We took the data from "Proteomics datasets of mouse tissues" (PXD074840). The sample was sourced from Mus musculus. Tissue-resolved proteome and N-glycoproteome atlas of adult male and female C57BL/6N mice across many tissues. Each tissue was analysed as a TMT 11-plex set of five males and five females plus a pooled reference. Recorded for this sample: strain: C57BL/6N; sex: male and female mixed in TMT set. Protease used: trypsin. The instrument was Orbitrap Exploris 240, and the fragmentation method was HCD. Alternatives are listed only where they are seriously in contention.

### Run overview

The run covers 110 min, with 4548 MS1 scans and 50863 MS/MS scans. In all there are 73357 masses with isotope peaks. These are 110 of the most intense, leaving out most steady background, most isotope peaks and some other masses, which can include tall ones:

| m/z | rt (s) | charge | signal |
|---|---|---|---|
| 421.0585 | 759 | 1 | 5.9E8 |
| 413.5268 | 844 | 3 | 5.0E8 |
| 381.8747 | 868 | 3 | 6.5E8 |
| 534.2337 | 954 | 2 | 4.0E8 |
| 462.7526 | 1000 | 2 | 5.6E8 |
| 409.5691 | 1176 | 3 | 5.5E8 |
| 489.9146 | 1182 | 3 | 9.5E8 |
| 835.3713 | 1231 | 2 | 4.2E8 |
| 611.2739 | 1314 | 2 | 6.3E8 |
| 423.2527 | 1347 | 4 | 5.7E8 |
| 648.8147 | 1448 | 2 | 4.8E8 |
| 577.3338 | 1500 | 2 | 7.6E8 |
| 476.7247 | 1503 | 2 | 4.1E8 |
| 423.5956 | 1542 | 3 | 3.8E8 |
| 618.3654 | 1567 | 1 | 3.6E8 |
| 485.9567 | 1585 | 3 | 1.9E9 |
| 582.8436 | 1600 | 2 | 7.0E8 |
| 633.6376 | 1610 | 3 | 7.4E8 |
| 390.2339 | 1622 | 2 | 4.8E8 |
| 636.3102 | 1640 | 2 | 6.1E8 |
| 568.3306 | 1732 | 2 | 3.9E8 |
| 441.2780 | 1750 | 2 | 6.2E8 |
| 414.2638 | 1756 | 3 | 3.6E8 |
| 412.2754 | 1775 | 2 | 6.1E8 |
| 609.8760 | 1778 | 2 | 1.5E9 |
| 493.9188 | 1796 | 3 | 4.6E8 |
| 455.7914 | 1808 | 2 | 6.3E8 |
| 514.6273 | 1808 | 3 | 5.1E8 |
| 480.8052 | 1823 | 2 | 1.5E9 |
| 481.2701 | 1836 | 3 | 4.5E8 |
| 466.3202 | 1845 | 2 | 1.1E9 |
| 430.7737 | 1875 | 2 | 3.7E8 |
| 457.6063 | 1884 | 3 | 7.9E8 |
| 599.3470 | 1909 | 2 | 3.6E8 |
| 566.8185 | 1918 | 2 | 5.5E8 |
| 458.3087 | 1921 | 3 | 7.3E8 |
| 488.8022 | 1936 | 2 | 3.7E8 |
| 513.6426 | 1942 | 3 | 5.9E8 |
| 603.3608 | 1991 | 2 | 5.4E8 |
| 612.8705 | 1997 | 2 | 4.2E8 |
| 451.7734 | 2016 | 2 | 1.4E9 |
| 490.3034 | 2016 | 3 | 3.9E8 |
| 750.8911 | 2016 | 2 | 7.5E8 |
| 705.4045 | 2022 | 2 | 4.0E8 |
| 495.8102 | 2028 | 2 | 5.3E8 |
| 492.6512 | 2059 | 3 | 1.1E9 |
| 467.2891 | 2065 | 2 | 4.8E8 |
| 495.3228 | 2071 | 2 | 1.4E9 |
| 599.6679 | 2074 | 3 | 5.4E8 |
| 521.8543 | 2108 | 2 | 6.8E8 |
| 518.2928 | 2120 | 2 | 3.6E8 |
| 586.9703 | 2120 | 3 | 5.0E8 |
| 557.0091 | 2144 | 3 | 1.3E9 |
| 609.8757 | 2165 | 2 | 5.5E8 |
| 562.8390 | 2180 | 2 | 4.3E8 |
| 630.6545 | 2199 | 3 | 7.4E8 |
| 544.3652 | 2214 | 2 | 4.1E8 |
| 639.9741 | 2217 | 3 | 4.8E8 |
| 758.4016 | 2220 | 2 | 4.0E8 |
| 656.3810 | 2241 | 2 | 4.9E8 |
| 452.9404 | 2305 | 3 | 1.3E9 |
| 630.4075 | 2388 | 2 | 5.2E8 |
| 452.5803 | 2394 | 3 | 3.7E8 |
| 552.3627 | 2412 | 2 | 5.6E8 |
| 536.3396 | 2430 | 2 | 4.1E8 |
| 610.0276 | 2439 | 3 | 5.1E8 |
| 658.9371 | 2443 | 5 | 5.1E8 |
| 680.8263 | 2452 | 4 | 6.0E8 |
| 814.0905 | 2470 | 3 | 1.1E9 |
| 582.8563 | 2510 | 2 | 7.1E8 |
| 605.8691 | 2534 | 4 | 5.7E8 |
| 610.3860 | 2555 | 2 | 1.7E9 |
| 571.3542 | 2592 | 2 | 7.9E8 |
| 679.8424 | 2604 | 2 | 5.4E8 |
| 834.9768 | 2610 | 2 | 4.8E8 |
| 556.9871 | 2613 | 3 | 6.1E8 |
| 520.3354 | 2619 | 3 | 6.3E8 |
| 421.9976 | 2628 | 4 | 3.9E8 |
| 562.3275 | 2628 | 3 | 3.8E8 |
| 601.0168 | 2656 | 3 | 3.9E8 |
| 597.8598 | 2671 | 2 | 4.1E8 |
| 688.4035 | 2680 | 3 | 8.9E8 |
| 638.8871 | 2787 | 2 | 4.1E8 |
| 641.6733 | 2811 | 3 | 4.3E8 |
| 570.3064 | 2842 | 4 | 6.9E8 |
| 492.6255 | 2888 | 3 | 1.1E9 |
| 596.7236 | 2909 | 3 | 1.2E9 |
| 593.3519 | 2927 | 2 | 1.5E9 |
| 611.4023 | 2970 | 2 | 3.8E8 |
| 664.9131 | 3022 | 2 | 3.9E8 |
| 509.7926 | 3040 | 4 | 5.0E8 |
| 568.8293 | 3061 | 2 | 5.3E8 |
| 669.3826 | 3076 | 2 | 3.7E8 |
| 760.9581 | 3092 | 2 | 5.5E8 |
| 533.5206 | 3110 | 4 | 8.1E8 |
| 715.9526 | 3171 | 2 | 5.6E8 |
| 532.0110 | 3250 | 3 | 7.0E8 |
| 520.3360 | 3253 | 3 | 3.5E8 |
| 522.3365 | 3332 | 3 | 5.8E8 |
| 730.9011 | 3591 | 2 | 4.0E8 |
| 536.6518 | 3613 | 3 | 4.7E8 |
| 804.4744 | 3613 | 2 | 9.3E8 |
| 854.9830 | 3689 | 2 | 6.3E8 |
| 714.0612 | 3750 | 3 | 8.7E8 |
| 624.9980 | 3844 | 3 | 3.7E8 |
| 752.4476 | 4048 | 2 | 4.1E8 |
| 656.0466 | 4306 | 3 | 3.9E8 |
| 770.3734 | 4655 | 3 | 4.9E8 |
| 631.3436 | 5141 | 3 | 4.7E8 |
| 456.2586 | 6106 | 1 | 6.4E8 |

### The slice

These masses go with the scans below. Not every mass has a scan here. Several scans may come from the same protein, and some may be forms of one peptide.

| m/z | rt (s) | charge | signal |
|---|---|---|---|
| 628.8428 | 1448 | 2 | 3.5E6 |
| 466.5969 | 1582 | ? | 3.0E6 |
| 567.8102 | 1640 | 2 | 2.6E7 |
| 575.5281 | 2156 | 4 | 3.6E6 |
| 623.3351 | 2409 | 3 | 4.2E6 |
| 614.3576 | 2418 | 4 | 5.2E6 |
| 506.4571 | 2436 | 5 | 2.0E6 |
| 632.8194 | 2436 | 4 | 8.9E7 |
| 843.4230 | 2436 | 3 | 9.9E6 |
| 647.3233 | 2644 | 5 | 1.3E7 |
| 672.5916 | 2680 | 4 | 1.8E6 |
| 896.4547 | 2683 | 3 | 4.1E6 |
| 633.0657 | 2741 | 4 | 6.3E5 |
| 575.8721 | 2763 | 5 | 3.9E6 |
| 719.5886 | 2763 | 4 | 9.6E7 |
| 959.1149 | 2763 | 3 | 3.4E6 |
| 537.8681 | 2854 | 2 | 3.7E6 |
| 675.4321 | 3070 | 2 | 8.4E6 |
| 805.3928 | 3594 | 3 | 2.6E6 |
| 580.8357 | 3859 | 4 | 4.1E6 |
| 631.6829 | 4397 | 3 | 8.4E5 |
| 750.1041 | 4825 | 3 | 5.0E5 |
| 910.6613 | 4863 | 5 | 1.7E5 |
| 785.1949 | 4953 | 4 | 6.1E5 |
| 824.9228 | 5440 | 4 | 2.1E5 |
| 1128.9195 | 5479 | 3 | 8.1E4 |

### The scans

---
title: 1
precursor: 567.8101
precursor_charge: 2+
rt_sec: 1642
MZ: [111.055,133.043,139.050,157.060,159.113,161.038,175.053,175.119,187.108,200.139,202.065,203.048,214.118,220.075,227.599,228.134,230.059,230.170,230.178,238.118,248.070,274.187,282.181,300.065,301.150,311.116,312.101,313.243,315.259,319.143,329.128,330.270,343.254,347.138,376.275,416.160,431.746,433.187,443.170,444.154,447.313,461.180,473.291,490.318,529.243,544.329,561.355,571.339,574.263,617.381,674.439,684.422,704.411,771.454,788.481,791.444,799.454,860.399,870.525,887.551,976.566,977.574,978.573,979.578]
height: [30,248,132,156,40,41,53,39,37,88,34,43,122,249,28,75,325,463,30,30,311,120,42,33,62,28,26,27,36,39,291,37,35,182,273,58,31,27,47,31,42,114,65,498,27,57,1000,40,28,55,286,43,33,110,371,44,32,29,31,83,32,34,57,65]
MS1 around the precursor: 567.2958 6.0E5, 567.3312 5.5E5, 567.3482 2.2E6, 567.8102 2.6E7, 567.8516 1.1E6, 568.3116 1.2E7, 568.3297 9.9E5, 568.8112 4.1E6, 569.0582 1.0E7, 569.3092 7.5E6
Identified fragments: a1 133.043, int SV-CO 159.113, int SV 187.108, int NL-CO 200.139, int VN 214.118, a2 220.075, int NL 228.134, b2-H2O 230.059, intact tag 230.170, b2 248.070, int SVN 301.150, a3 319.143, b3-H2O 329.128, b3 347.138, y1 376.275, a4 433.187, b4-H2O 443.170, b4-NH3 444.154, b4 461.180, y2-NH3 473.291, y2 490.318, y3-NH3 544.329, y3 561.355, b5 574.263, y4 674.439, y5-NH3 771.454, y5 788.481, y6-NH3 870.525, y6 887.551
Candidate peptides:
* C(cam)SVNLANK(tmt) | 0.99

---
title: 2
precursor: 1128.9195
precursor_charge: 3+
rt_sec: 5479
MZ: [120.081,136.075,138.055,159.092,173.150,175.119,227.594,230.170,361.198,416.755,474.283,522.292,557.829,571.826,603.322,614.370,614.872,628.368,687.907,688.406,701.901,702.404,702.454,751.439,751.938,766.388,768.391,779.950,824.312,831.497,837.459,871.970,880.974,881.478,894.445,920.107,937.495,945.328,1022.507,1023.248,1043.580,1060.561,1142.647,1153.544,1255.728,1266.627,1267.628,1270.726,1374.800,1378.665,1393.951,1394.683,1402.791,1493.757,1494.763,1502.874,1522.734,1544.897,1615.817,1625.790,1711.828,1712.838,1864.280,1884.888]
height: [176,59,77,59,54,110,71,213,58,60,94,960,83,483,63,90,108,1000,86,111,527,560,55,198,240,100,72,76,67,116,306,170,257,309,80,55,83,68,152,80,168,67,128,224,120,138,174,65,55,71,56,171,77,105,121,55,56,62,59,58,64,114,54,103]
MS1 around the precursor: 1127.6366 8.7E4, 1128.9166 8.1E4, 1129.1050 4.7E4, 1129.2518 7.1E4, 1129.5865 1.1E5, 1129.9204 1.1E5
Identified fragments: imm. F 120.081, imm. Y 136.075, imm. W 159.092, y1 175.119, intact tag 230.170, y2 361.198, y3 474.283, b5(2+) 522.292, b6(2+) 571.826, y4 603.322, b7(2+) 628.368, b8(2+) 701.901, b8(2+)+i 702.404, b2 702.454, b9(2+) 751.439, b9(2+)+i 751.938, y5 766.388, b10(2+) 779.950, b3 831.497, b11(2+) 837.459, b12-H2O(2+) 871.970, b12(2+) 880.974, b12(2+)+i 881.478, y6 894.445, b13-H2O(2+) 937.495, y7 1022.507, b5 1043.580, b6 1142.647, y8 1153.544, b7 1255.728, y9 1266.627, y9+i 1267.628, a8 1374.800, y10 1394.683, b8 1402.791, y11 1493.757, y11+i 1494.763, y13 1711.828, y13+i 1712.838
Candidate peptides:
* (tmt)-DK(tmt)EPDVLFVGDSMVQLMQQYEIWR | 0.99

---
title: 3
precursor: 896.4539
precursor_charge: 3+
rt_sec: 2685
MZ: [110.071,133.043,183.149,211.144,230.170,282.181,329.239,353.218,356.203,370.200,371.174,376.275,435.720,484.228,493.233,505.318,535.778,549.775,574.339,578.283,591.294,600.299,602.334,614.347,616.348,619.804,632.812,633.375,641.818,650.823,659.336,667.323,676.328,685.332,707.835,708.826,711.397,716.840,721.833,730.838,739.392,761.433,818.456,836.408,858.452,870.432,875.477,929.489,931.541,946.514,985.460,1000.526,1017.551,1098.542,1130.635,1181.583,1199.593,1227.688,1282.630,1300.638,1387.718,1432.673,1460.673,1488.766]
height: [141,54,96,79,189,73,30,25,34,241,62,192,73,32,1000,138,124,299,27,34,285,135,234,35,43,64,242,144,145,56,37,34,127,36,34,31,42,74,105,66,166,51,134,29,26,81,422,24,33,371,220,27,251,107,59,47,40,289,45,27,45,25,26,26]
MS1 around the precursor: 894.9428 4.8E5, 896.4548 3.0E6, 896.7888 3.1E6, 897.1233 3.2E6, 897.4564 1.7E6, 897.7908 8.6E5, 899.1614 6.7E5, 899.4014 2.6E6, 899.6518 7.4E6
Identified fragments: imm. H 110.071, imm. C(cam) 133.043, int PL-CO 183.149, int PL 211.144, intact tag 230.170, int PLA 282.181, b1 329.239, int PLAA 353.218, b5(2+) 370.200, int C(cam)PL 371.174, y1 376.275, b6(2+) 435.720, b7-H2O(2+) 484.228, b7(2+) 493.233, y2 505.318, b8(2+) 549.775, a4 574.339, b9-H2O(2+) 591.294, b9(2+) 600.299, b4 602.334, y10(2+) 614.347, y3-NH3 616.348, y3 633.375, b10-H2O(2+) 641.818, b10(2+) 650.823, a5 711.397, b11-H2O(2+) 721.833, b11(2+) 730.838, b5 739.392, y4 761.433, y5 818.456, y6-NH3 858.452, b6 870.432, y6 875.477, y7-NH3 929.489, y7 946.514, b7 985.460, y8-NH3 1000.526, y8 1017.551, b8 1098.542, y9 1130.635, b9-H2O 1181.583, b9 1199.593, y10 1227.688, b10-H2O 1282.630, b10 1300.638, y11 1387.718, a11 1432.673, b11 1460.673, y12 1488.766
Candidate peptides:
* (tmt)-VSGEHMDLTTC(cam)PLAAGGQQEK(tmt) | 0.99

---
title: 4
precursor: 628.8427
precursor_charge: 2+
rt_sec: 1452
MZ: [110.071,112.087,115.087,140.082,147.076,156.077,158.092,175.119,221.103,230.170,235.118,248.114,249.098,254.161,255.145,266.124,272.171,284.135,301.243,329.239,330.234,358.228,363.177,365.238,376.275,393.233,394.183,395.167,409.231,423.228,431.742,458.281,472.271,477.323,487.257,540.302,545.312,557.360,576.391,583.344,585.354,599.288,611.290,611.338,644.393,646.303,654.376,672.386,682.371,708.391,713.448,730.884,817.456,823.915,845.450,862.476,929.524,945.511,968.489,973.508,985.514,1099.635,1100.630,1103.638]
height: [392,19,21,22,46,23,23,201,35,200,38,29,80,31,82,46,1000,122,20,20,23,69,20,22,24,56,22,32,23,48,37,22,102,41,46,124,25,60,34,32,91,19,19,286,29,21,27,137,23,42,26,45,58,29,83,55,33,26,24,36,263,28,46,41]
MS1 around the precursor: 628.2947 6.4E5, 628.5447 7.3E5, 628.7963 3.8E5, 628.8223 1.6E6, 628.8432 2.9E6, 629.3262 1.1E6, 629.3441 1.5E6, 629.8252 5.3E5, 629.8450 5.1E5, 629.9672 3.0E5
Identified fragments: imm. R-NH3 112.087, y1-NH3 158.092, y1 175.119, intact tag 230.170, y2-H2O 254.161, y2-NH3 255.145, y2 272.171, a1 330.234, b1 358.228, b2 472.271, a3 557.360, b3 585.354, a4 644.393, b4-H2O 654.376, b4 672.386, b7-NH3 968.489, b7 985.514
Candidate peptides:
* (tmt)-QNLSPTDPR | 0.99

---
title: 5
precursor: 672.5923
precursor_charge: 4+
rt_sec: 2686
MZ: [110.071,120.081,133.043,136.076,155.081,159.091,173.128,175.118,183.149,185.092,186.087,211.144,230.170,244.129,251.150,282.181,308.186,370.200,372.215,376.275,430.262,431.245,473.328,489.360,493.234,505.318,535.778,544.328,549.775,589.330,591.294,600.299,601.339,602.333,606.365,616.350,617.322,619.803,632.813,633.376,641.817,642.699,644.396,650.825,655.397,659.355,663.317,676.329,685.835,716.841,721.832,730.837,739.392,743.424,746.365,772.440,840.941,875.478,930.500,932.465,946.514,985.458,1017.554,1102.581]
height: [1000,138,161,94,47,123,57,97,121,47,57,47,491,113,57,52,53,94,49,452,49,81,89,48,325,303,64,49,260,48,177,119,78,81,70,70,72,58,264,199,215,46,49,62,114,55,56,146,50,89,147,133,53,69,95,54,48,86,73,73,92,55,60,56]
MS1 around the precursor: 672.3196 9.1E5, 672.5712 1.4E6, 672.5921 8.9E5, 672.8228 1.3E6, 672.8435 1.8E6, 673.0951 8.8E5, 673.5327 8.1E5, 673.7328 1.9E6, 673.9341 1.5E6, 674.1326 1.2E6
The same neutral mass as scan 3, in a different charge state and at about the same time. The peaks in common include that scan's b10(2+), b11(2+), y1, y2, y3, y6, y7 and y8.
Identified fragments: imm. H 110.071, imm. C(cam) 133.043, int PL-CO 183.149, int GQ 186.087, int PL 211.144, intact tag 230.170, int PLA 282.181, y3-H2O(2+) 308.186, b5(2+) 370.200, y4-H2O(2+) 372.215, y1 376.275, b7(2+) 493.234, y2 505.318, b8(2+) 549.775, b9-H2O(2+) 591.294, b9(2+) 600.299, b4 602.333, y3-NH3 616.350, y3 633.376, b10-H2O(2+) 641.817, b10(2+) 650.825, b11-H2O(2+) 721.832, b11(2+) 730.837, b5 739.392, y4-H2O 743.424, y6 875.478, y7 946.514, b7 985.458, y8 1017.554
Candidate peptides:
* (tmt)-VSGEHMDLTTC(cam)PLAAGGQQEK(tmt) | 0.99

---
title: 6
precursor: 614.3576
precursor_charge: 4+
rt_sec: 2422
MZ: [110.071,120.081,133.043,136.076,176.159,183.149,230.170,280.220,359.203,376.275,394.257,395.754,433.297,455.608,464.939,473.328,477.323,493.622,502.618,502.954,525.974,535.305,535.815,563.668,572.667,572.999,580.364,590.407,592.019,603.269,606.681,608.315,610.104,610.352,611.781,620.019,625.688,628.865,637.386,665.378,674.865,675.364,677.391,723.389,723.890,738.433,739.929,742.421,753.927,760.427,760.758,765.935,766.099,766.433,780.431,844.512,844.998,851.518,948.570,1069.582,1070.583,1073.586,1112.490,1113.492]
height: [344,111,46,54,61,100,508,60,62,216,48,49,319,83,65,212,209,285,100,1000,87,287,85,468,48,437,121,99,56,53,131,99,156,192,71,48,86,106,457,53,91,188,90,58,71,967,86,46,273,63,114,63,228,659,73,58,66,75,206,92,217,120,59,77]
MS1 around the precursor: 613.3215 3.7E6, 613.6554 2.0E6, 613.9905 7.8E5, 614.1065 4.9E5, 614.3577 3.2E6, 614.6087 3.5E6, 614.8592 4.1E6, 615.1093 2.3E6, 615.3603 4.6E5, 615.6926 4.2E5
Identified fragments: imm. F 120.081, imm. C(cam) 133.043, intact tag 230.170, y1 376.275, y2 433.297, b6(3+) 464.939, b7(3+) 502.954, b8(3+) 535.305, b9(3+) 572.999, y3 580.364, b10(3+) 606.681, p-NH3(4+) 610.104, p-NH3(4+)+i 610.352, b11(3+) 625.688, y4 637.386, y5 738.433, b7(2+) 753.927, y6 851.518, y7 948.570
Candidate peptides:
* (tmt)-K(tmt)C(cam)AGC(cam)K(tmt)NPITGFGK(tmt) | 0.99

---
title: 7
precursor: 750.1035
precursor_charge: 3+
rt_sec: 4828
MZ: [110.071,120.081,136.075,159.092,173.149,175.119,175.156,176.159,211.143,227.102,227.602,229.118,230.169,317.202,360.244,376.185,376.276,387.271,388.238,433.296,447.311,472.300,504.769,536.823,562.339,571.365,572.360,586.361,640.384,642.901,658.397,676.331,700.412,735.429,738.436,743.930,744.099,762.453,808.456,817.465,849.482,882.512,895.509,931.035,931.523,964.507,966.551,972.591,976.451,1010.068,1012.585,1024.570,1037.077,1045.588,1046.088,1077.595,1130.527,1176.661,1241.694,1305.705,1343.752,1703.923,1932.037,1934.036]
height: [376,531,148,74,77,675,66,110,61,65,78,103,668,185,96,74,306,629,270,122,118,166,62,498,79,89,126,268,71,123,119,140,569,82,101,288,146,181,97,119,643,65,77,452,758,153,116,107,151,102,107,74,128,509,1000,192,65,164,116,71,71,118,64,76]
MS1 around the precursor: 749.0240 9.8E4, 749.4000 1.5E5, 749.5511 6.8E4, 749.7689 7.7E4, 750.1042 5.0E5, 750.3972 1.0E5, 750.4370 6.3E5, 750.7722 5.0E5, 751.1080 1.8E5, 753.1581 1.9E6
Identified fragments: imm. F 120.081, y1 175.119, int EV 229.118, intact tag 230.169, b1 317.202, a2 360.244, int FLD 376.185, y3 387.271, b2 388.238, b5(2+) 472.300, b6(2+) 536.823, b7(2+) 586.361, b8(2+) 642.901, b9(2+) 700.412, b10(2+) 743.930, p-H2O(3+) 744.099, y6 762.453, b11-H2O(2+) 808.456, b11(2+) 817.465, y7 849.482, y13(2+) 882.512, y14(2+) 931.035, b13(2+) 931.523, y8 964.507, y15(2+) 966.551, y9 1077.595, y10 1176.661, y11 1305.705
Candidate peptides:
* (tmt)-SAPTK(tmt)EVLDSFLDLVR | 0.99

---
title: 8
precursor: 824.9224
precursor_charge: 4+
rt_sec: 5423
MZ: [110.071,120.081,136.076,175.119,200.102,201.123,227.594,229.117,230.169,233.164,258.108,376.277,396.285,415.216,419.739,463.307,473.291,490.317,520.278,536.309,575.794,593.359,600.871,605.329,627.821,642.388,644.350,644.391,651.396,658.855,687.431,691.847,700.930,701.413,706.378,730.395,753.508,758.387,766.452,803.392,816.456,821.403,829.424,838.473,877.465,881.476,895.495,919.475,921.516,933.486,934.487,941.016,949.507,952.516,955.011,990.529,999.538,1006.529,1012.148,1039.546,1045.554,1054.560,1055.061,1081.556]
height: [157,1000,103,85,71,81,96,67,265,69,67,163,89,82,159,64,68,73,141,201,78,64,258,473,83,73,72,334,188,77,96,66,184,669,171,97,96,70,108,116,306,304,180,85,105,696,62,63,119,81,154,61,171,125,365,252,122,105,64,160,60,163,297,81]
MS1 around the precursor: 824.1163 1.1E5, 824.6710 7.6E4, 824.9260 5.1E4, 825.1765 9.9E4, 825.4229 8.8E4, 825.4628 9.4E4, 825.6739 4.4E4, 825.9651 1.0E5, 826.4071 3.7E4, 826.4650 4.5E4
Identified fragments: -
Candidate peptides: unknown

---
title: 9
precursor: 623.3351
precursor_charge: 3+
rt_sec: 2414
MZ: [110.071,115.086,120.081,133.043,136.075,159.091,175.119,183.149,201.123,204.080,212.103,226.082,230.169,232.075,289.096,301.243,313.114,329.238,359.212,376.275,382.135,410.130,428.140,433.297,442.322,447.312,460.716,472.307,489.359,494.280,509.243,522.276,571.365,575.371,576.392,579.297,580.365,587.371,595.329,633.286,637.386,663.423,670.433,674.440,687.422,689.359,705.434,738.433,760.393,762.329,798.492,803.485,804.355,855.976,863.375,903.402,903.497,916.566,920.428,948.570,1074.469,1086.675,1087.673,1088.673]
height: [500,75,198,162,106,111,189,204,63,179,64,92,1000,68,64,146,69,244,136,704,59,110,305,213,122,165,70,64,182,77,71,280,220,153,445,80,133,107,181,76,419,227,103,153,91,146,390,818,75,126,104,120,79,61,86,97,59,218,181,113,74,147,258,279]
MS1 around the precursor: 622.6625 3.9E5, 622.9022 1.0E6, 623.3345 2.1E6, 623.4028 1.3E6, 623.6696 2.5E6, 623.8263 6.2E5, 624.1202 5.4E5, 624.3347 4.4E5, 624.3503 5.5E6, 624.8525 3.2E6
Compared with scan 6, the neutral mass is about 586.42 Da lighter. The peaks in common include that scan's y1, y2, y3, y4, y5 and y7. Shifted by that mass, divided by the ion's charge: scan 6's b7(2+) to 460.716 (b6(2+) here).
Identified fragments: imm. F 120.081, a1 133.043, a2 204.080, intact tag 230.169, b2 232.075, b3 289.096, y1 376.275, y2 433.297, b6(2+) 460.716, b7(2+) 509.243, y3 580.365, y4 637.386, int GC(cam)K(tmt)N 689.359, y5 738.433, b6-NH3 903.402, b6 920.428, y7 948.570
Candidate peptides:
* C(cam)AGC(cam)K(tmt)NPITGFGK(tmt) | 0.99

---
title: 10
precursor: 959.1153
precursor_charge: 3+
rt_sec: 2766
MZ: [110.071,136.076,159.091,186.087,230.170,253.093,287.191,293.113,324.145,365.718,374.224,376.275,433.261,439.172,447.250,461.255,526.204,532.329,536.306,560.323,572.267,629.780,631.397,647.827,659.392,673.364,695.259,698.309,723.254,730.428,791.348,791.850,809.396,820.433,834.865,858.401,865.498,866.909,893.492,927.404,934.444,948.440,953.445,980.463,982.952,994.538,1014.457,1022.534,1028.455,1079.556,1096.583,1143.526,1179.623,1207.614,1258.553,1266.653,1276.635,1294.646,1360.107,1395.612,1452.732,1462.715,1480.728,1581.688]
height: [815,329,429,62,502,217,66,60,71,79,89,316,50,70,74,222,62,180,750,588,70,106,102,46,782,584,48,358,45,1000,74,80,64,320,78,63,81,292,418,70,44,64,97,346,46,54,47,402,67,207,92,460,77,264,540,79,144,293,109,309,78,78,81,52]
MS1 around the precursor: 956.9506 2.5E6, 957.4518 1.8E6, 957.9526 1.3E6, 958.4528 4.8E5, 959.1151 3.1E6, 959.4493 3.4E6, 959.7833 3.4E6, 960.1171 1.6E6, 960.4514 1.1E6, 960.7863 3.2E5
Identified fragments: imm. H 110.071, imm. Y 136.076, imm. W 159.091, int GQ 186.087, intact tag 230.170, int HD 253.093, b1 287.191, int YE 293.113, int WH 324.145, b2 374.224, y1 376.275, a3 433.261, int WHD 439.172, b3 461.255, int SWHD 526.204, a4 532.329, y2 536.306, b4 560.323, y6(2+) 572.267, y7(2+) 629.780, a5 631.397, b5 659.392, y3 673.364, y8(2+) 698.309, b6 730.428, y9(2+) 791.348, y9(2+)+i 791.850, b13(2+) 809.396, y4 820.433, y10(2+) 834.865, b14-NH3(2+) 858.401, a7 865.498, b14(2+) 866.909, b7 893.492, y12(2+) 927.404, b15(2+) 948.440, p-NH3(3+) 953.445, y5 980.463, a8 994.538, b8 1022.534, b16(2+) 1028.455, b9 1079.556, y6 1143.526, a10 1179.623, b10 1207.614, y7 1258.553, a11 1266.653, b11-H2O 1276.635, b11 1294.646, y8 1395.612, a12 1452.732, b12-H2O 1462.715, b12 1480.728, y9 1581.688
Candidate peptides:
* (tmt)-GSSVVAYEGQSWHDYC(cam)FHC(cam)K(tmt) | 0.99

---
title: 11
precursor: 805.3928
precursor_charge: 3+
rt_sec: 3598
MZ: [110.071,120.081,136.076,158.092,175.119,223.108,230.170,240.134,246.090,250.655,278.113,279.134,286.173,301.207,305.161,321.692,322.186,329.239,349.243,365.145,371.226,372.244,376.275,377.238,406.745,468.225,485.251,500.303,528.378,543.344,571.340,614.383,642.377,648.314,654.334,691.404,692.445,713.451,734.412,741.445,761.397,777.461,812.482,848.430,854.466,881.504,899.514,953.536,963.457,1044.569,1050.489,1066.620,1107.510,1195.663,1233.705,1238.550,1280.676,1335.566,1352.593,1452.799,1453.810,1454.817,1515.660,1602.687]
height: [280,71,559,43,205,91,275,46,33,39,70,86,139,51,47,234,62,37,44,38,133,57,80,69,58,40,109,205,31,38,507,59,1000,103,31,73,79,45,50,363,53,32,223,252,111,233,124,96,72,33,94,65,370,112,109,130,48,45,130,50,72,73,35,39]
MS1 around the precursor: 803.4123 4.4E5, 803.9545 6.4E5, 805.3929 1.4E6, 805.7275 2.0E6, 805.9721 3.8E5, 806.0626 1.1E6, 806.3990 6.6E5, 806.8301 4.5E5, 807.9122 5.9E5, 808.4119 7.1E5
Identified fragments: imm. F 120.081, imm. Y 136.076, y1-NH3 158.092, y1 175.119, intact tag 230.170, int NM 246.090, int YN 278.113, b1 301.207, y2-NH3 305.161, y2 322.186, int SYN 365.145, b2 372.244, y3-NH3 468.225, y3 485.251, b3 500.303, a4 543.344, b4 571.340, a5 614.383, b5 642.377, y4 648.314, a6 713.451, b6 741.445, y5 761.397, b7 812.482, y6 848.430, b8-H2O 881.504, b8 899.514, y7 963.457, b9-H2O 1044.569, y8 1050.489, y9 1107.510, y10 1238.550, y11-NH3 1335.566, y11 1352.593, y12 1515.660, y13 1602.687
Candidate peptides:
* (tmt)-AAQAAVASYNMGSDSLYYFR | 0.99

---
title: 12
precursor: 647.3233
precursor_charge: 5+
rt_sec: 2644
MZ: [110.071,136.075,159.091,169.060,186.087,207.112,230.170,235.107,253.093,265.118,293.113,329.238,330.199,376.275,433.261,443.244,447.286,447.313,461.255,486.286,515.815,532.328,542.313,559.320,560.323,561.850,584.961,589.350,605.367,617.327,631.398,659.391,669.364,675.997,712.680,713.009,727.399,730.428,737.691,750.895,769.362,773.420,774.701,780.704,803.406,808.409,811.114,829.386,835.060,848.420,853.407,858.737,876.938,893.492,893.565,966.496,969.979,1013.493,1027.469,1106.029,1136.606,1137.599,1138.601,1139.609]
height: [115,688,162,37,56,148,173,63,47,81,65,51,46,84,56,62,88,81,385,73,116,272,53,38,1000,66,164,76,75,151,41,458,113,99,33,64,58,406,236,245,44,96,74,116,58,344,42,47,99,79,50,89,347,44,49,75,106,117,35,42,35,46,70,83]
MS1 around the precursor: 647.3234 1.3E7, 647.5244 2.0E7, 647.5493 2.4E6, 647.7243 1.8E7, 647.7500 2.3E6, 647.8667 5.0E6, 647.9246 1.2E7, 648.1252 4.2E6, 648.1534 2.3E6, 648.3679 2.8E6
Compared with scan 10, the neutral mass is about 357.26 Da heavier. Shared peaks include that scan's b3, b4, b5, b6, b7 and y1. Moved by the same mass, divided by the ion's charge: that scan's y2 to 893.565 (y3 here), y6(2+) to 750.895 (y7(2+) here), y7(2+) to 808.409 (y8(2+) here), y8(2+) to 876.938 (y9(2+) here), y9(2+) to 969.979 (y10(2+) here).
Identified fragments: imm. H 110.071, imm. Y 136.075, imm. W 159.091, int GQ 186.087, int AY-CO 207.112, intact tag 230.170, int AY 235.107, int HD 253.093, int YE-CO 265.118, int YE 293.113, y1 376.275, a3 433.261, b3-H2O 443.244, y3(2+) 447.286, b3 461.255, y4(2+) 515.815, a4 532.328, b4-H2O 542.313, b4 560.323, y9(3+) 584.961, y5(2+) 589.350, a5 631.398, b5 659.391, y6(2+) 669.364, y11(3+) 675.997, b6 730.428, y13(3+) 737.691, y7(2+) 750.895, y14(3+) 780.704, y8(2+) 808.409, y15(3+) 835.060, y16(3+) 858.737, y9(2+) 876.938, b7 893.492, y3 893.565, y10(2+) 969.979, y11(2+) 1013.493, y13(2+) 1106.029
Candidate peptides:
* (tmt)-GSSVVAYEGQSWHDYC(cam)FHC(cam)K(tmt)K(tmt) | 0.99

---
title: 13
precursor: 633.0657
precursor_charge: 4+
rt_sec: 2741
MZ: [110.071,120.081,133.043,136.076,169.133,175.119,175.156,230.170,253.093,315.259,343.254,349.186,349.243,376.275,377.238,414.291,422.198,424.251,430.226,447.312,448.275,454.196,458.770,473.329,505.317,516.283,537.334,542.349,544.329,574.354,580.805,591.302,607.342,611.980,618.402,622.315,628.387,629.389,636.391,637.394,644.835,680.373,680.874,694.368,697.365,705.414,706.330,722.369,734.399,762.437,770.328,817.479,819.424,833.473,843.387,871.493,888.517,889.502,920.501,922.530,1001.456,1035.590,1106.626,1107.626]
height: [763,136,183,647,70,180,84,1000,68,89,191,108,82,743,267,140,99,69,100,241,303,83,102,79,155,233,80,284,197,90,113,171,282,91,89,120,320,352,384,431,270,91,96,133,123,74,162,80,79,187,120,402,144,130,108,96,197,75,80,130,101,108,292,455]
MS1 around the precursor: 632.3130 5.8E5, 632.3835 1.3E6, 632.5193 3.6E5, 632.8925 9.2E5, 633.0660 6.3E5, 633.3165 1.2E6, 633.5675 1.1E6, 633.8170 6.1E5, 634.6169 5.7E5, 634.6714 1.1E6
Identified fragments: imm. H 110.071, imm. F 120.081, imm. C(cam) 133.043, imm. Y 136.076, intact tag 230.170, y1 376.275, b8(3+) 430.226, y2 447.312, b5(2+) 458.770, b6(2+) 516.283, b7(2+) 580.805, y3 607.342, b8(2+) 644.835, b9(2+) 694.368, y4 722.369, y5 819.424
Candidate peptides:
* (tmt)-RFVFHN(deam)EQVYC(cam)PDC(cam)AK(tmt) | 0.98

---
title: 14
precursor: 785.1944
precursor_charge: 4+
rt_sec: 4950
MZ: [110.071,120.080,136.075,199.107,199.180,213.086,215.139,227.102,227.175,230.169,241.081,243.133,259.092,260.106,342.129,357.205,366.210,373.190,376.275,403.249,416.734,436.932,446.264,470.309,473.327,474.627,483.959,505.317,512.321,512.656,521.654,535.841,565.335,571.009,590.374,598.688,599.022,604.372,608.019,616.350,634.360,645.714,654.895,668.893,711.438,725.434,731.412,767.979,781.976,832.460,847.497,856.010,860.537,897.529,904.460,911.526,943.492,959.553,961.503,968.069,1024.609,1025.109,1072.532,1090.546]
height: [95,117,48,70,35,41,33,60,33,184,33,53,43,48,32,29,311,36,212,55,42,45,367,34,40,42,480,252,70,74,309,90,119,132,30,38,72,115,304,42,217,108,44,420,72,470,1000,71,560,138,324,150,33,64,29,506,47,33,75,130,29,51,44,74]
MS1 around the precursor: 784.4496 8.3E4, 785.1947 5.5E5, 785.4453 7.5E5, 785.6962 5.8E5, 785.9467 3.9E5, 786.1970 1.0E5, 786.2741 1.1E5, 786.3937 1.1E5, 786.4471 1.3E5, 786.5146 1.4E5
Identified fragments: imm. H 110.071, int TP 199.107, int LI-CO 199.180, int EL-CO 215.139, int PE 227.102, int LI 227.175, intact tag 230.169, int EE-H2O 241.081, int EL 243.133, int EE 259.092, int MQ 260.106, y4-H2O(2+) 357.205, y4(2+) 366.210, int IMQ 373.190, y1 376.275, b6(3+) 403.249, y5(2+) 416.734, b7(3+) 446.264, b8(3+) 483.959, y2 505.317, b9(3+) 521.654, b5(2+) 535.841, b10(3+) 565.335, b6(2+) 604.372, b11(3+) 608.019, y3-H2O 616.350, y3 634.360, b12(3+) 645.714, b7(2+) 668.893, b8(2+) 725.434, y4 731.412, b9(2+) 781.976, y5 832.460, b10(2+) 847.497, b3 860.537, b11(2+) 911.526, y6-H2O 943.492, b12-NH3(2+) 959.553, y6 961.503, b12(2+) 968.069, b13(2+) 1024.609, b13(2+)+i 1025.109, y7-H2O 1072.532, y7 1090.546
Candidate peptides:
* (tmt)-IC(cam)K(tmt)PLHELIMQLLEETPEEK(tmt) | 0.99

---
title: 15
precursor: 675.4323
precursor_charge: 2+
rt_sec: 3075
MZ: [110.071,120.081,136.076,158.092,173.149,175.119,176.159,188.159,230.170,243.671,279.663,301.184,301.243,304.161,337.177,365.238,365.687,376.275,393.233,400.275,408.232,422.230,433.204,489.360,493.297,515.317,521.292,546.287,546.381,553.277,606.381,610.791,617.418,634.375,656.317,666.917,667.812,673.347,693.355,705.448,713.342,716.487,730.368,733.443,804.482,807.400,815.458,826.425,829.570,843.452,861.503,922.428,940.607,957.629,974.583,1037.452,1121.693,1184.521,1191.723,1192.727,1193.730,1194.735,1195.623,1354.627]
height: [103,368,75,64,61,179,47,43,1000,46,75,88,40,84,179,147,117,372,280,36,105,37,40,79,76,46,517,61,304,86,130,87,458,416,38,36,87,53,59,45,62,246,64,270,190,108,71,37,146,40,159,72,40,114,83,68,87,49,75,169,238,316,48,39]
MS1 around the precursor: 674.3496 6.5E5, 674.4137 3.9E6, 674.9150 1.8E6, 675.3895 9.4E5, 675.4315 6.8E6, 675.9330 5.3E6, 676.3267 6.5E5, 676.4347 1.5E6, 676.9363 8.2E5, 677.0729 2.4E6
Identified fragments: imm. Y 136.076, intact tag 230.170, a1 365.238, y1 376.275, b1 393.233, y2 489.360, a2 493.297, b2 521.292, y3 546.381, a3 606.381, y4 617.418, b3 634.375, p-NH3(2+) 666.917, a4 705.448, y5 716.487, b4 733.443, b5 804.482, y6 829.570, b6 861.503, y7-NH3 940.607, y7 957.629, b7 974.583
Candidate peptides:
* (tmt)-YQLVAGIK(tmt) | 0.99

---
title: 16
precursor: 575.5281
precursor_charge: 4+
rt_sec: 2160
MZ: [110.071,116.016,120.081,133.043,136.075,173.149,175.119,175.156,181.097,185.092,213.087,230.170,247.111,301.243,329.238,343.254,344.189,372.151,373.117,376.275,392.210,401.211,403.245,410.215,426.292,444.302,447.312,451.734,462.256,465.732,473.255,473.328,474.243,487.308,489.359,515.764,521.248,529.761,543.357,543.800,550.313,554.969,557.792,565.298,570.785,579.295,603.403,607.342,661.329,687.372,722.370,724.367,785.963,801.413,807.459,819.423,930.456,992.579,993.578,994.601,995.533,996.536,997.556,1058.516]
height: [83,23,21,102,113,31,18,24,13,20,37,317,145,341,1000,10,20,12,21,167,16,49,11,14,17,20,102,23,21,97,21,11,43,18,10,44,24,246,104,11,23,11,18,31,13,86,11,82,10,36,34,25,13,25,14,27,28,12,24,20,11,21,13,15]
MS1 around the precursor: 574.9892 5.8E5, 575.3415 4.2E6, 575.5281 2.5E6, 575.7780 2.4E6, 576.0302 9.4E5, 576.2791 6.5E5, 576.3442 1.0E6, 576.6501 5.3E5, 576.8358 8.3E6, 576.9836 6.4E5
Compared with scan 13, the neutral mass is about 230.15 Da lighter. Recurring here: that scan's y1, y2, y3, y4 and y5. Shifted by that mass, divided by the ion's charge: scan 13's b6(2+) to 401.211, b7(2+) to 465.732, b8(2+) to 529.761, b9(2+) to 579.295.
Identified fragments: imm. H 110.071, imm. F 120.081, imm. C(cam) 133.043, imm. Y 136.075, intact tag 230.170, b5(2+) 344.189, int NEQ 372.151, int C(cam)PD 373.117, y1 376.275, b6-H2O(2+) 392.210, b6(2+) 401.211, b3 403.245, y5(2+) 410.215, y2 447.312, b7(2+) 465.732, b8-NH3(2+) 521.248, b8(2+) 529.761, b4 550.313, b9-NH3(2+) 570.785, b9(2+) 579.295, y3 607.342, b5 687.372, y4 722.370, b6 801.413, y5 819.423, b7 930.456, b8 1058.516
Candidate peptides:
* RFVFHNEQVYC(cam)PDC(cam)AK(tmt) | 0.99

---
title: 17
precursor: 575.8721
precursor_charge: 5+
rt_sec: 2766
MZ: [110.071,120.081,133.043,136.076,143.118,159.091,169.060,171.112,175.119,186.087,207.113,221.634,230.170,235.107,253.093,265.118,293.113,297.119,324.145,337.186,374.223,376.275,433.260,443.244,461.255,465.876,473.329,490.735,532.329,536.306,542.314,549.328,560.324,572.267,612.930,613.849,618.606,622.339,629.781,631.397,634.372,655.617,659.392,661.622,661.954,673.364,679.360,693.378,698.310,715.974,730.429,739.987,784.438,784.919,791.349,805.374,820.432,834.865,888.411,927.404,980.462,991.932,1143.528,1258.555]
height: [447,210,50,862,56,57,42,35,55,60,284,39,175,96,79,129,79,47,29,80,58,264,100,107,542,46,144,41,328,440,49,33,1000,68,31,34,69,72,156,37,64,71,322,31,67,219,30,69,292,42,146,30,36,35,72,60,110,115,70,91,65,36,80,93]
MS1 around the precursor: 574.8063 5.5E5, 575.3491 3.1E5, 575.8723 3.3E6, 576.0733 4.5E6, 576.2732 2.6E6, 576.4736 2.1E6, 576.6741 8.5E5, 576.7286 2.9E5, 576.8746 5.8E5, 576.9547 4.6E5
Same neutral mass as scan 10, at another charge and at about the same time. Shared peaks include scan 10's y6, y6(2+), y7, y7(2+), y8(2+), y9(2+), y10(2+) and y12(2+).
Identified fragments: imm. H 110.071, imm. F 120.081, imm. C(cam) 133.043, imm. Y 136.076, int VA-CO 143.118, imm. W 159.091, int VA 171.112, int GQ 186.087, int AY-CO 207.113, intact tag 230.170, int AY 235.107, int HD 253.093, int YE-CO 265.118, int YE 293.113, int WH 324.145, y3(2+) 337.186, b2 374.223, y1 376.275, a3 433.260, b3-H2O 443.244, b3 461.255, y8(3+) 465.876, y5(2+) 490.735, a4 532.329, y2 536.306, b4-H2O 542.314, b4 560.324, y6(2+) 572.267, y12(3+) 618.606, y7(2+) 629.781, a5 631.397, b5 659.392, y13(3+) 661.622, y13(3+)+i 661.954, y3 673.364, y8(2+) 698.310, y14(3+) 715.974, b6 730.429, y9(2+) 791.349, y4 820.432, y10(2+) 834.865, y12(2+) 927.404, y5 980.462, y13(2+) 991.932, y6 1143.528, y7 1258.555
Candidate peptides:
* (tmt)-GSSVVAYEGQSWHDYC(cam)FHC(cam)K(tmt) | 0.99

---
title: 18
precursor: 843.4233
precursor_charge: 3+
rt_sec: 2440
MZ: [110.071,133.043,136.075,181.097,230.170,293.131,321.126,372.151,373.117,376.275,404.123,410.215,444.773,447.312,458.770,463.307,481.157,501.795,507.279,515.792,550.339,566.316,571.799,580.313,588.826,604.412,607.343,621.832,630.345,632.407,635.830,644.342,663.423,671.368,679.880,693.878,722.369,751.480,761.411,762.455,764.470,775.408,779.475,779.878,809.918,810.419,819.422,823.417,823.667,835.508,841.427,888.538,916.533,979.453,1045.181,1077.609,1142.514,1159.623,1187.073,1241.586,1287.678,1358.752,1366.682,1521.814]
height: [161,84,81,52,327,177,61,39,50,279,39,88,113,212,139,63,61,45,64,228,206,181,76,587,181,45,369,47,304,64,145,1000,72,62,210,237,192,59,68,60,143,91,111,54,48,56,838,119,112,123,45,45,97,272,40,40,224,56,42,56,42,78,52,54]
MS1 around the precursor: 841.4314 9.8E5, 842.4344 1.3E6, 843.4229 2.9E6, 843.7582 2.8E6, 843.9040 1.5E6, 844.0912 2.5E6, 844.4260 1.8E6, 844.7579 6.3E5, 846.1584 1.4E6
Against scan 16, the neutral mass is about 229.16 Da heavier. Shared peaks include scan 16's y1, y2, y3, y4, y5 and y5(2+). Moved by the same mass, divided by the ion's charge: scan 16's b3 to 632.407, b4 to 779.475, b5 to 916.533, b5(2+) to 458.770, b6(2+) to 515.792.
Identified fragments: imm. H 110.071, imm. C(cam) 133.043, imm. Y 136.075, intact tag 230.170, int NEQ 372.151, int C(cam)PD 373.117, y1 376.275, y5(2+) 410.215, y2 447.312, b5(2+) 458.770, b6-NH3(2+) 507.279, b6(2+) 515.792, b7-NH3(2+) 571.799, b7(2+) 580.313, a3 604.412, y3 607.343, b3 632.407, b8-NH3(2+) 635.830, b8(2+) 644.342, b9(2+) 693.878, y4 722.369, a4 751.480, b4-NH3 762.455, b10(2+) 775.408, b4 779.475, y5 819.422, a5 888.538, b5 916.533, y6 979.453, y7 1142.514, b7 1159.623, y8 1241.586, b8 1287.678
Candidate peptides:
* (tmt)-RFVFHNEQVYC(cam)PDC(cam)AK(tmt) | 0.99

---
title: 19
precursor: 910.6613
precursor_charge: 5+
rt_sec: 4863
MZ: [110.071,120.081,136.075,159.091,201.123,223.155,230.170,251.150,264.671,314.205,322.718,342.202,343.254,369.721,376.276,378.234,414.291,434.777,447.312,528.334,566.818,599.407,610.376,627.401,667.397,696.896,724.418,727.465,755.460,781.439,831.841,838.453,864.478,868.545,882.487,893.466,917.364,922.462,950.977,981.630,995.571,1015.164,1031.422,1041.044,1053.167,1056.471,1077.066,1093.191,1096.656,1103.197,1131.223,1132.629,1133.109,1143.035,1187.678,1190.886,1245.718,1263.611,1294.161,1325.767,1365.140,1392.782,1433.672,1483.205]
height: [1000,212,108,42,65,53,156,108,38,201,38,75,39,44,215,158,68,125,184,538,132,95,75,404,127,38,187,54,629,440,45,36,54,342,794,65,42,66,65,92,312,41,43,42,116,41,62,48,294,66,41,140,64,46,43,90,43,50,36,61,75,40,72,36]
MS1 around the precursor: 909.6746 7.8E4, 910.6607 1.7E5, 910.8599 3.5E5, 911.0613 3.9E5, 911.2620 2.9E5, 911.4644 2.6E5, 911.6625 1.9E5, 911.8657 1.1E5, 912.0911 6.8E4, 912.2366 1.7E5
Identified fragments: imm. H 110.071, imm. F 120.081, imm. Y 136.075, int IS 201.123, int LH-CO 223.155, intact tag 230.170, int LH 251.150, int LLD 342.202, b1 343.254, y1 376.276, b2 414.291, y2 447.312, b3 528.334, y9(2+) 566.818, a4 599.407, y3 610.376, b4 627.401, y4 667.397, y11(2+) 696.896, y5 724.418, a5 727.465, b5 755.460, y6 781.439, y7-H2O 864.478, b6 868.545, y7 882.487, y14(2+) 893.466, y15(2+) 950.977, b7 981.630, y8 995.571, b18(2+) 1041.044, b27(3+) 1053.167, b8 1096.656, y9 1132.629, b20(2+) 1133.109, y18(2+) 1143.035, y10 1245.718, y21(2+) 1263.611, y11 1392.782
Candidate peptides:
* (tmt)-LANVQLLDIDGGFVHSDGAISC(cam)HDMFDFLHLTGGGYAK(tmt) | 0.99

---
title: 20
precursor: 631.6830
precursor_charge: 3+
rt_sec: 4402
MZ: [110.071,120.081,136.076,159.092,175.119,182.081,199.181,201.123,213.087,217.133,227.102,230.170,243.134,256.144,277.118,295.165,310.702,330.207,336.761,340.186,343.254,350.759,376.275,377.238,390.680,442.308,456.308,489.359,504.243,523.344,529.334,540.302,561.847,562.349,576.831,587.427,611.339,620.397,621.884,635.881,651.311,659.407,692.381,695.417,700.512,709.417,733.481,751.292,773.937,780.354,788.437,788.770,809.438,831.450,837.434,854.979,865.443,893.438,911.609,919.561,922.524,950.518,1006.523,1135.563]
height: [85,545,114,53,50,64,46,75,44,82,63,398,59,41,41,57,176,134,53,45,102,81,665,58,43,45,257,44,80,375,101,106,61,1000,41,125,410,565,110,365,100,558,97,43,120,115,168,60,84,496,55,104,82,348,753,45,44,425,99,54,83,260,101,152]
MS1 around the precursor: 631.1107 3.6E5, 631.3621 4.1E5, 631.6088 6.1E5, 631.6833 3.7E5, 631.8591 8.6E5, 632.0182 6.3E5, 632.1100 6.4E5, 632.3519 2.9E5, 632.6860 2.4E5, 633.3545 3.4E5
Identified fragments: imm. F 120.081, imm. W 159.092, intact tag 230.170, y3(2+) 330.207, y1 376.275, b2 504.243, b3 651.311, y3 659.407, b4 780.354, a5 865.443, b5 893.438, b6 1006.523, b7 1135.563
Candidate peptides:
* (tmt)-C(cam)NFELLEVPWK(tmt) | 0.99

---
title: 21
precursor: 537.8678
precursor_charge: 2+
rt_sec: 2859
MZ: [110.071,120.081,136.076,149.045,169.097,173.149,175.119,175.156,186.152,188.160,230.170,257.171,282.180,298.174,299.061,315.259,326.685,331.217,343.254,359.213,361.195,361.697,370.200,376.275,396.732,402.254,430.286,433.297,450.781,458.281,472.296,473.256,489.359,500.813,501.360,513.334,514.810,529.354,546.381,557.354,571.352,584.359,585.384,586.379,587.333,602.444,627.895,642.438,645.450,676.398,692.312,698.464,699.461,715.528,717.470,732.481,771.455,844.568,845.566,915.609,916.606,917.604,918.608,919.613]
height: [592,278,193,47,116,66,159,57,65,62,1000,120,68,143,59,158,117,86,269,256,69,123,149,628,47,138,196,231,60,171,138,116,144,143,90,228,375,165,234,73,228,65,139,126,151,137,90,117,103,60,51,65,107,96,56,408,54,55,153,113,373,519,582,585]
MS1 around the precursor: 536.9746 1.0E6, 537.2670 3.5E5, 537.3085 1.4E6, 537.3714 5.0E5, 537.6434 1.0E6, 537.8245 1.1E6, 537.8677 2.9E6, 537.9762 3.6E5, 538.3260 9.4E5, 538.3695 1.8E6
Identified fragments: -
Candidate peptides: no reliable match

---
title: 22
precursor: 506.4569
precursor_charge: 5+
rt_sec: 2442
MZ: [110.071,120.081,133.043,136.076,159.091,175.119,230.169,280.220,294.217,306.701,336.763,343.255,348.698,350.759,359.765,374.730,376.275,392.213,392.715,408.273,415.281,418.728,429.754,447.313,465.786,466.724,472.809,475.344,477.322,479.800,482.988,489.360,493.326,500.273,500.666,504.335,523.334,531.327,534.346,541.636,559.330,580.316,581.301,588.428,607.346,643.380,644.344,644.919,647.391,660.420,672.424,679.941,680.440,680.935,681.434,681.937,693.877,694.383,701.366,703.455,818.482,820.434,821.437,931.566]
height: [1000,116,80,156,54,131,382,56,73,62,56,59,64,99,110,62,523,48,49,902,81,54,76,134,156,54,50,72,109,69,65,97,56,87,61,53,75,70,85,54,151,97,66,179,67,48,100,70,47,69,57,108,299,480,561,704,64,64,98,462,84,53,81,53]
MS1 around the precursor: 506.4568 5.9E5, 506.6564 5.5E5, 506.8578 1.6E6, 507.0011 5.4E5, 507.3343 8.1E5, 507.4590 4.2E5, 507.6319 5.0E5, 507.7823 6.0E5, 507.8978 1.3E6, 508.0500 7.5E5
The same neutral mass as scan 18, at another charge and at about the same time. The peaks in common include scan 18's b7(2+), b8(2+), b9(2+), y1, y2 and y3.
Identified fragments: imm. H 110.071, imm. F 120.081, imm. C(cam) 133.043, imm. Y 136.076, intact tag 230.169, y1 376.275, y2 447.313, b7(2+) 580.316, y3 607.346, b8(2+) 644.344, b9(2+) 693.877, b9(2+)+i 694.383
Candidate peptides:
* (tmt)-RFVFHNEQVYC(cam)PDC(cam)AK(tmt) | 0.90

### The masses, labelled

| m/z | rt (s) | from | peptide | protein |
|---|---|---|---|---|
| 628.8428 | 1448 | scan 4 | (tmt)-QNLSPTDPR | Cst6 |
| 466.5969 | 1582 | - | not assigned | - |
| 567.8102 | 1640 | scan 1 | C(cam)SVNLANK(tmt) | Fhl1 |
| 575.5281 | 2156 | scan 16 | RFVFHNEQVYC(cam)PDC(cam)AK(tmt) | Fhl1 |
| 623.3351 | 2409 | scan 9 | C(cam)AGC(cam)K(tmt)NPITGFGK(tmt) | Fhl1 |
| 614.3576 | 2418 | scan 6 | (tmt)-K(tmt)C(cam)AGC(cam)K(tmt)NPITGFGK(tmt) | Fhl1 |
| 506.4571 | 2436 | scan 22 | (tmt)-RFVFHNEQVYC(cam)PDC(cam)AK(tmt) | Fhl1 |
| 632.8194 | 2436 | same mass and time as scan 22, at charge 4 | (tmt)-RFVFHNEQVYC(cam)PDC(cam)AK(tmt) | Fhl1 |
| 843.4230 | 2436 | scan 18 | (tmt)-RFVFHNEQVYC(cam)PDC(cam)AK(tmt) | Fhl1 |
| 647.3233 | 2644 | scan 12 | (tmt)-GSSVVAYEGQSWHDYC(cam)FHC(cam)K(tmt)K(tmt) | Fhl1 |
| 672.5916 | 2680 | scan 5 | (tmt)-VSGEHMDLTTC(cam)PLAAGGQQEK(tmt) | Cst6 |
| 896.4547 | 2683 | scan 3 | (tmt)-VSGEHMDLTTC(cam)PLAAGGQQEK(tmt) | Cst6 |
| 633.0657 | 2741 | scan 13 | (tmt)-RFVFHN(deam)EQVYC(cam)PDC(cam)AK(tmt) | Fhl1 |
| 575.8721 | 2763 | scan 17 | (tmt)-GSSVVAYEGQSWHDYC(cam)FHC(cam)K(tmt) | Fhl1 |
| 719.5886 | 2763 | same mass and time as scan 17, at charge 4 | (tmt)-GSSVVAYEGQSWHDYC(cam)FHC(cam)K(tmt) | Fhl1 |
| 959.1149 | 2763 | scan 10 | (tmt)-GSSVVAYEGQSWHDYC(cam)FHC(cam)K(tmt) | Fhl1 |
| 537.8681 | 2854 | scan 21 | not assigned | - |
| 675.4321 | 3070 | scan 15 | (tmt)-YQLVAGIK(tmt) | Cst6 |
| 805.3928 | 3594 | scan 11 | (tmt)-AAQAAVASYNMGSDSLYYFR | Cst6 |
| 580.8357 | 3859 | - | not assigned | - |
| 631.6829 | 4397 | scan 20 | (tmt)-C(cam)NFELLEVPWK(tmt) | Cst6 |
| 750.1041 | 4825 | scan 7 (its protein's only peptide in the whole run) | (tmt)-SAPTK(tmt)EVLDSFLDLVR | Slc1a5 (rests on one peptide) |
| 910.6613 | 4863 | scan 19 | (tmt)-LANVQLLDIDGGFVHSDGAISC(cam)HDMFDFLHLTGGGYAK(tmt) | Pafah1b2 |
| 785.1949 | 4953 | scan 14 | (tmt)-IC(cam)K(tmt)PLHELIMQLLEETPEEK(tmt) | Pafah1b2 |
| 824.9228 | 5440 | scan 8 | not assigned | - |
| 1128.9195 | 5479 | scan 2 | (tmt)-DK(tmt)EPDVLFVGDSMVQLMQQYEIWR | Pafah1b2 |

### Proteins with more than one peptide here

- Scans 1, 6, 9, 10, 12, 13, 16, 17, 18 and 22: 6 peptides of Four and a half LIM domains protein 1 (Fhl1, P97447). These scans cover residues 220-278 of its 280 residues.
- Scans 2, 14 and 19: 3 peptides of Platelet-activating factor acetylhydrolase IB subunit alpha2 (Pafah1b2, Q61206). These scans cover residues 37-60 and 167-224 of its 229 residues.
- Scans 3, 4, 5, 11, 15 and 20: 5 peptides of Cystatin E/M (Cst6, Q9D1B1). These scans cover residues 39-47, 51-70, 79-86, 103-123 and 126-136 of its 149 residues.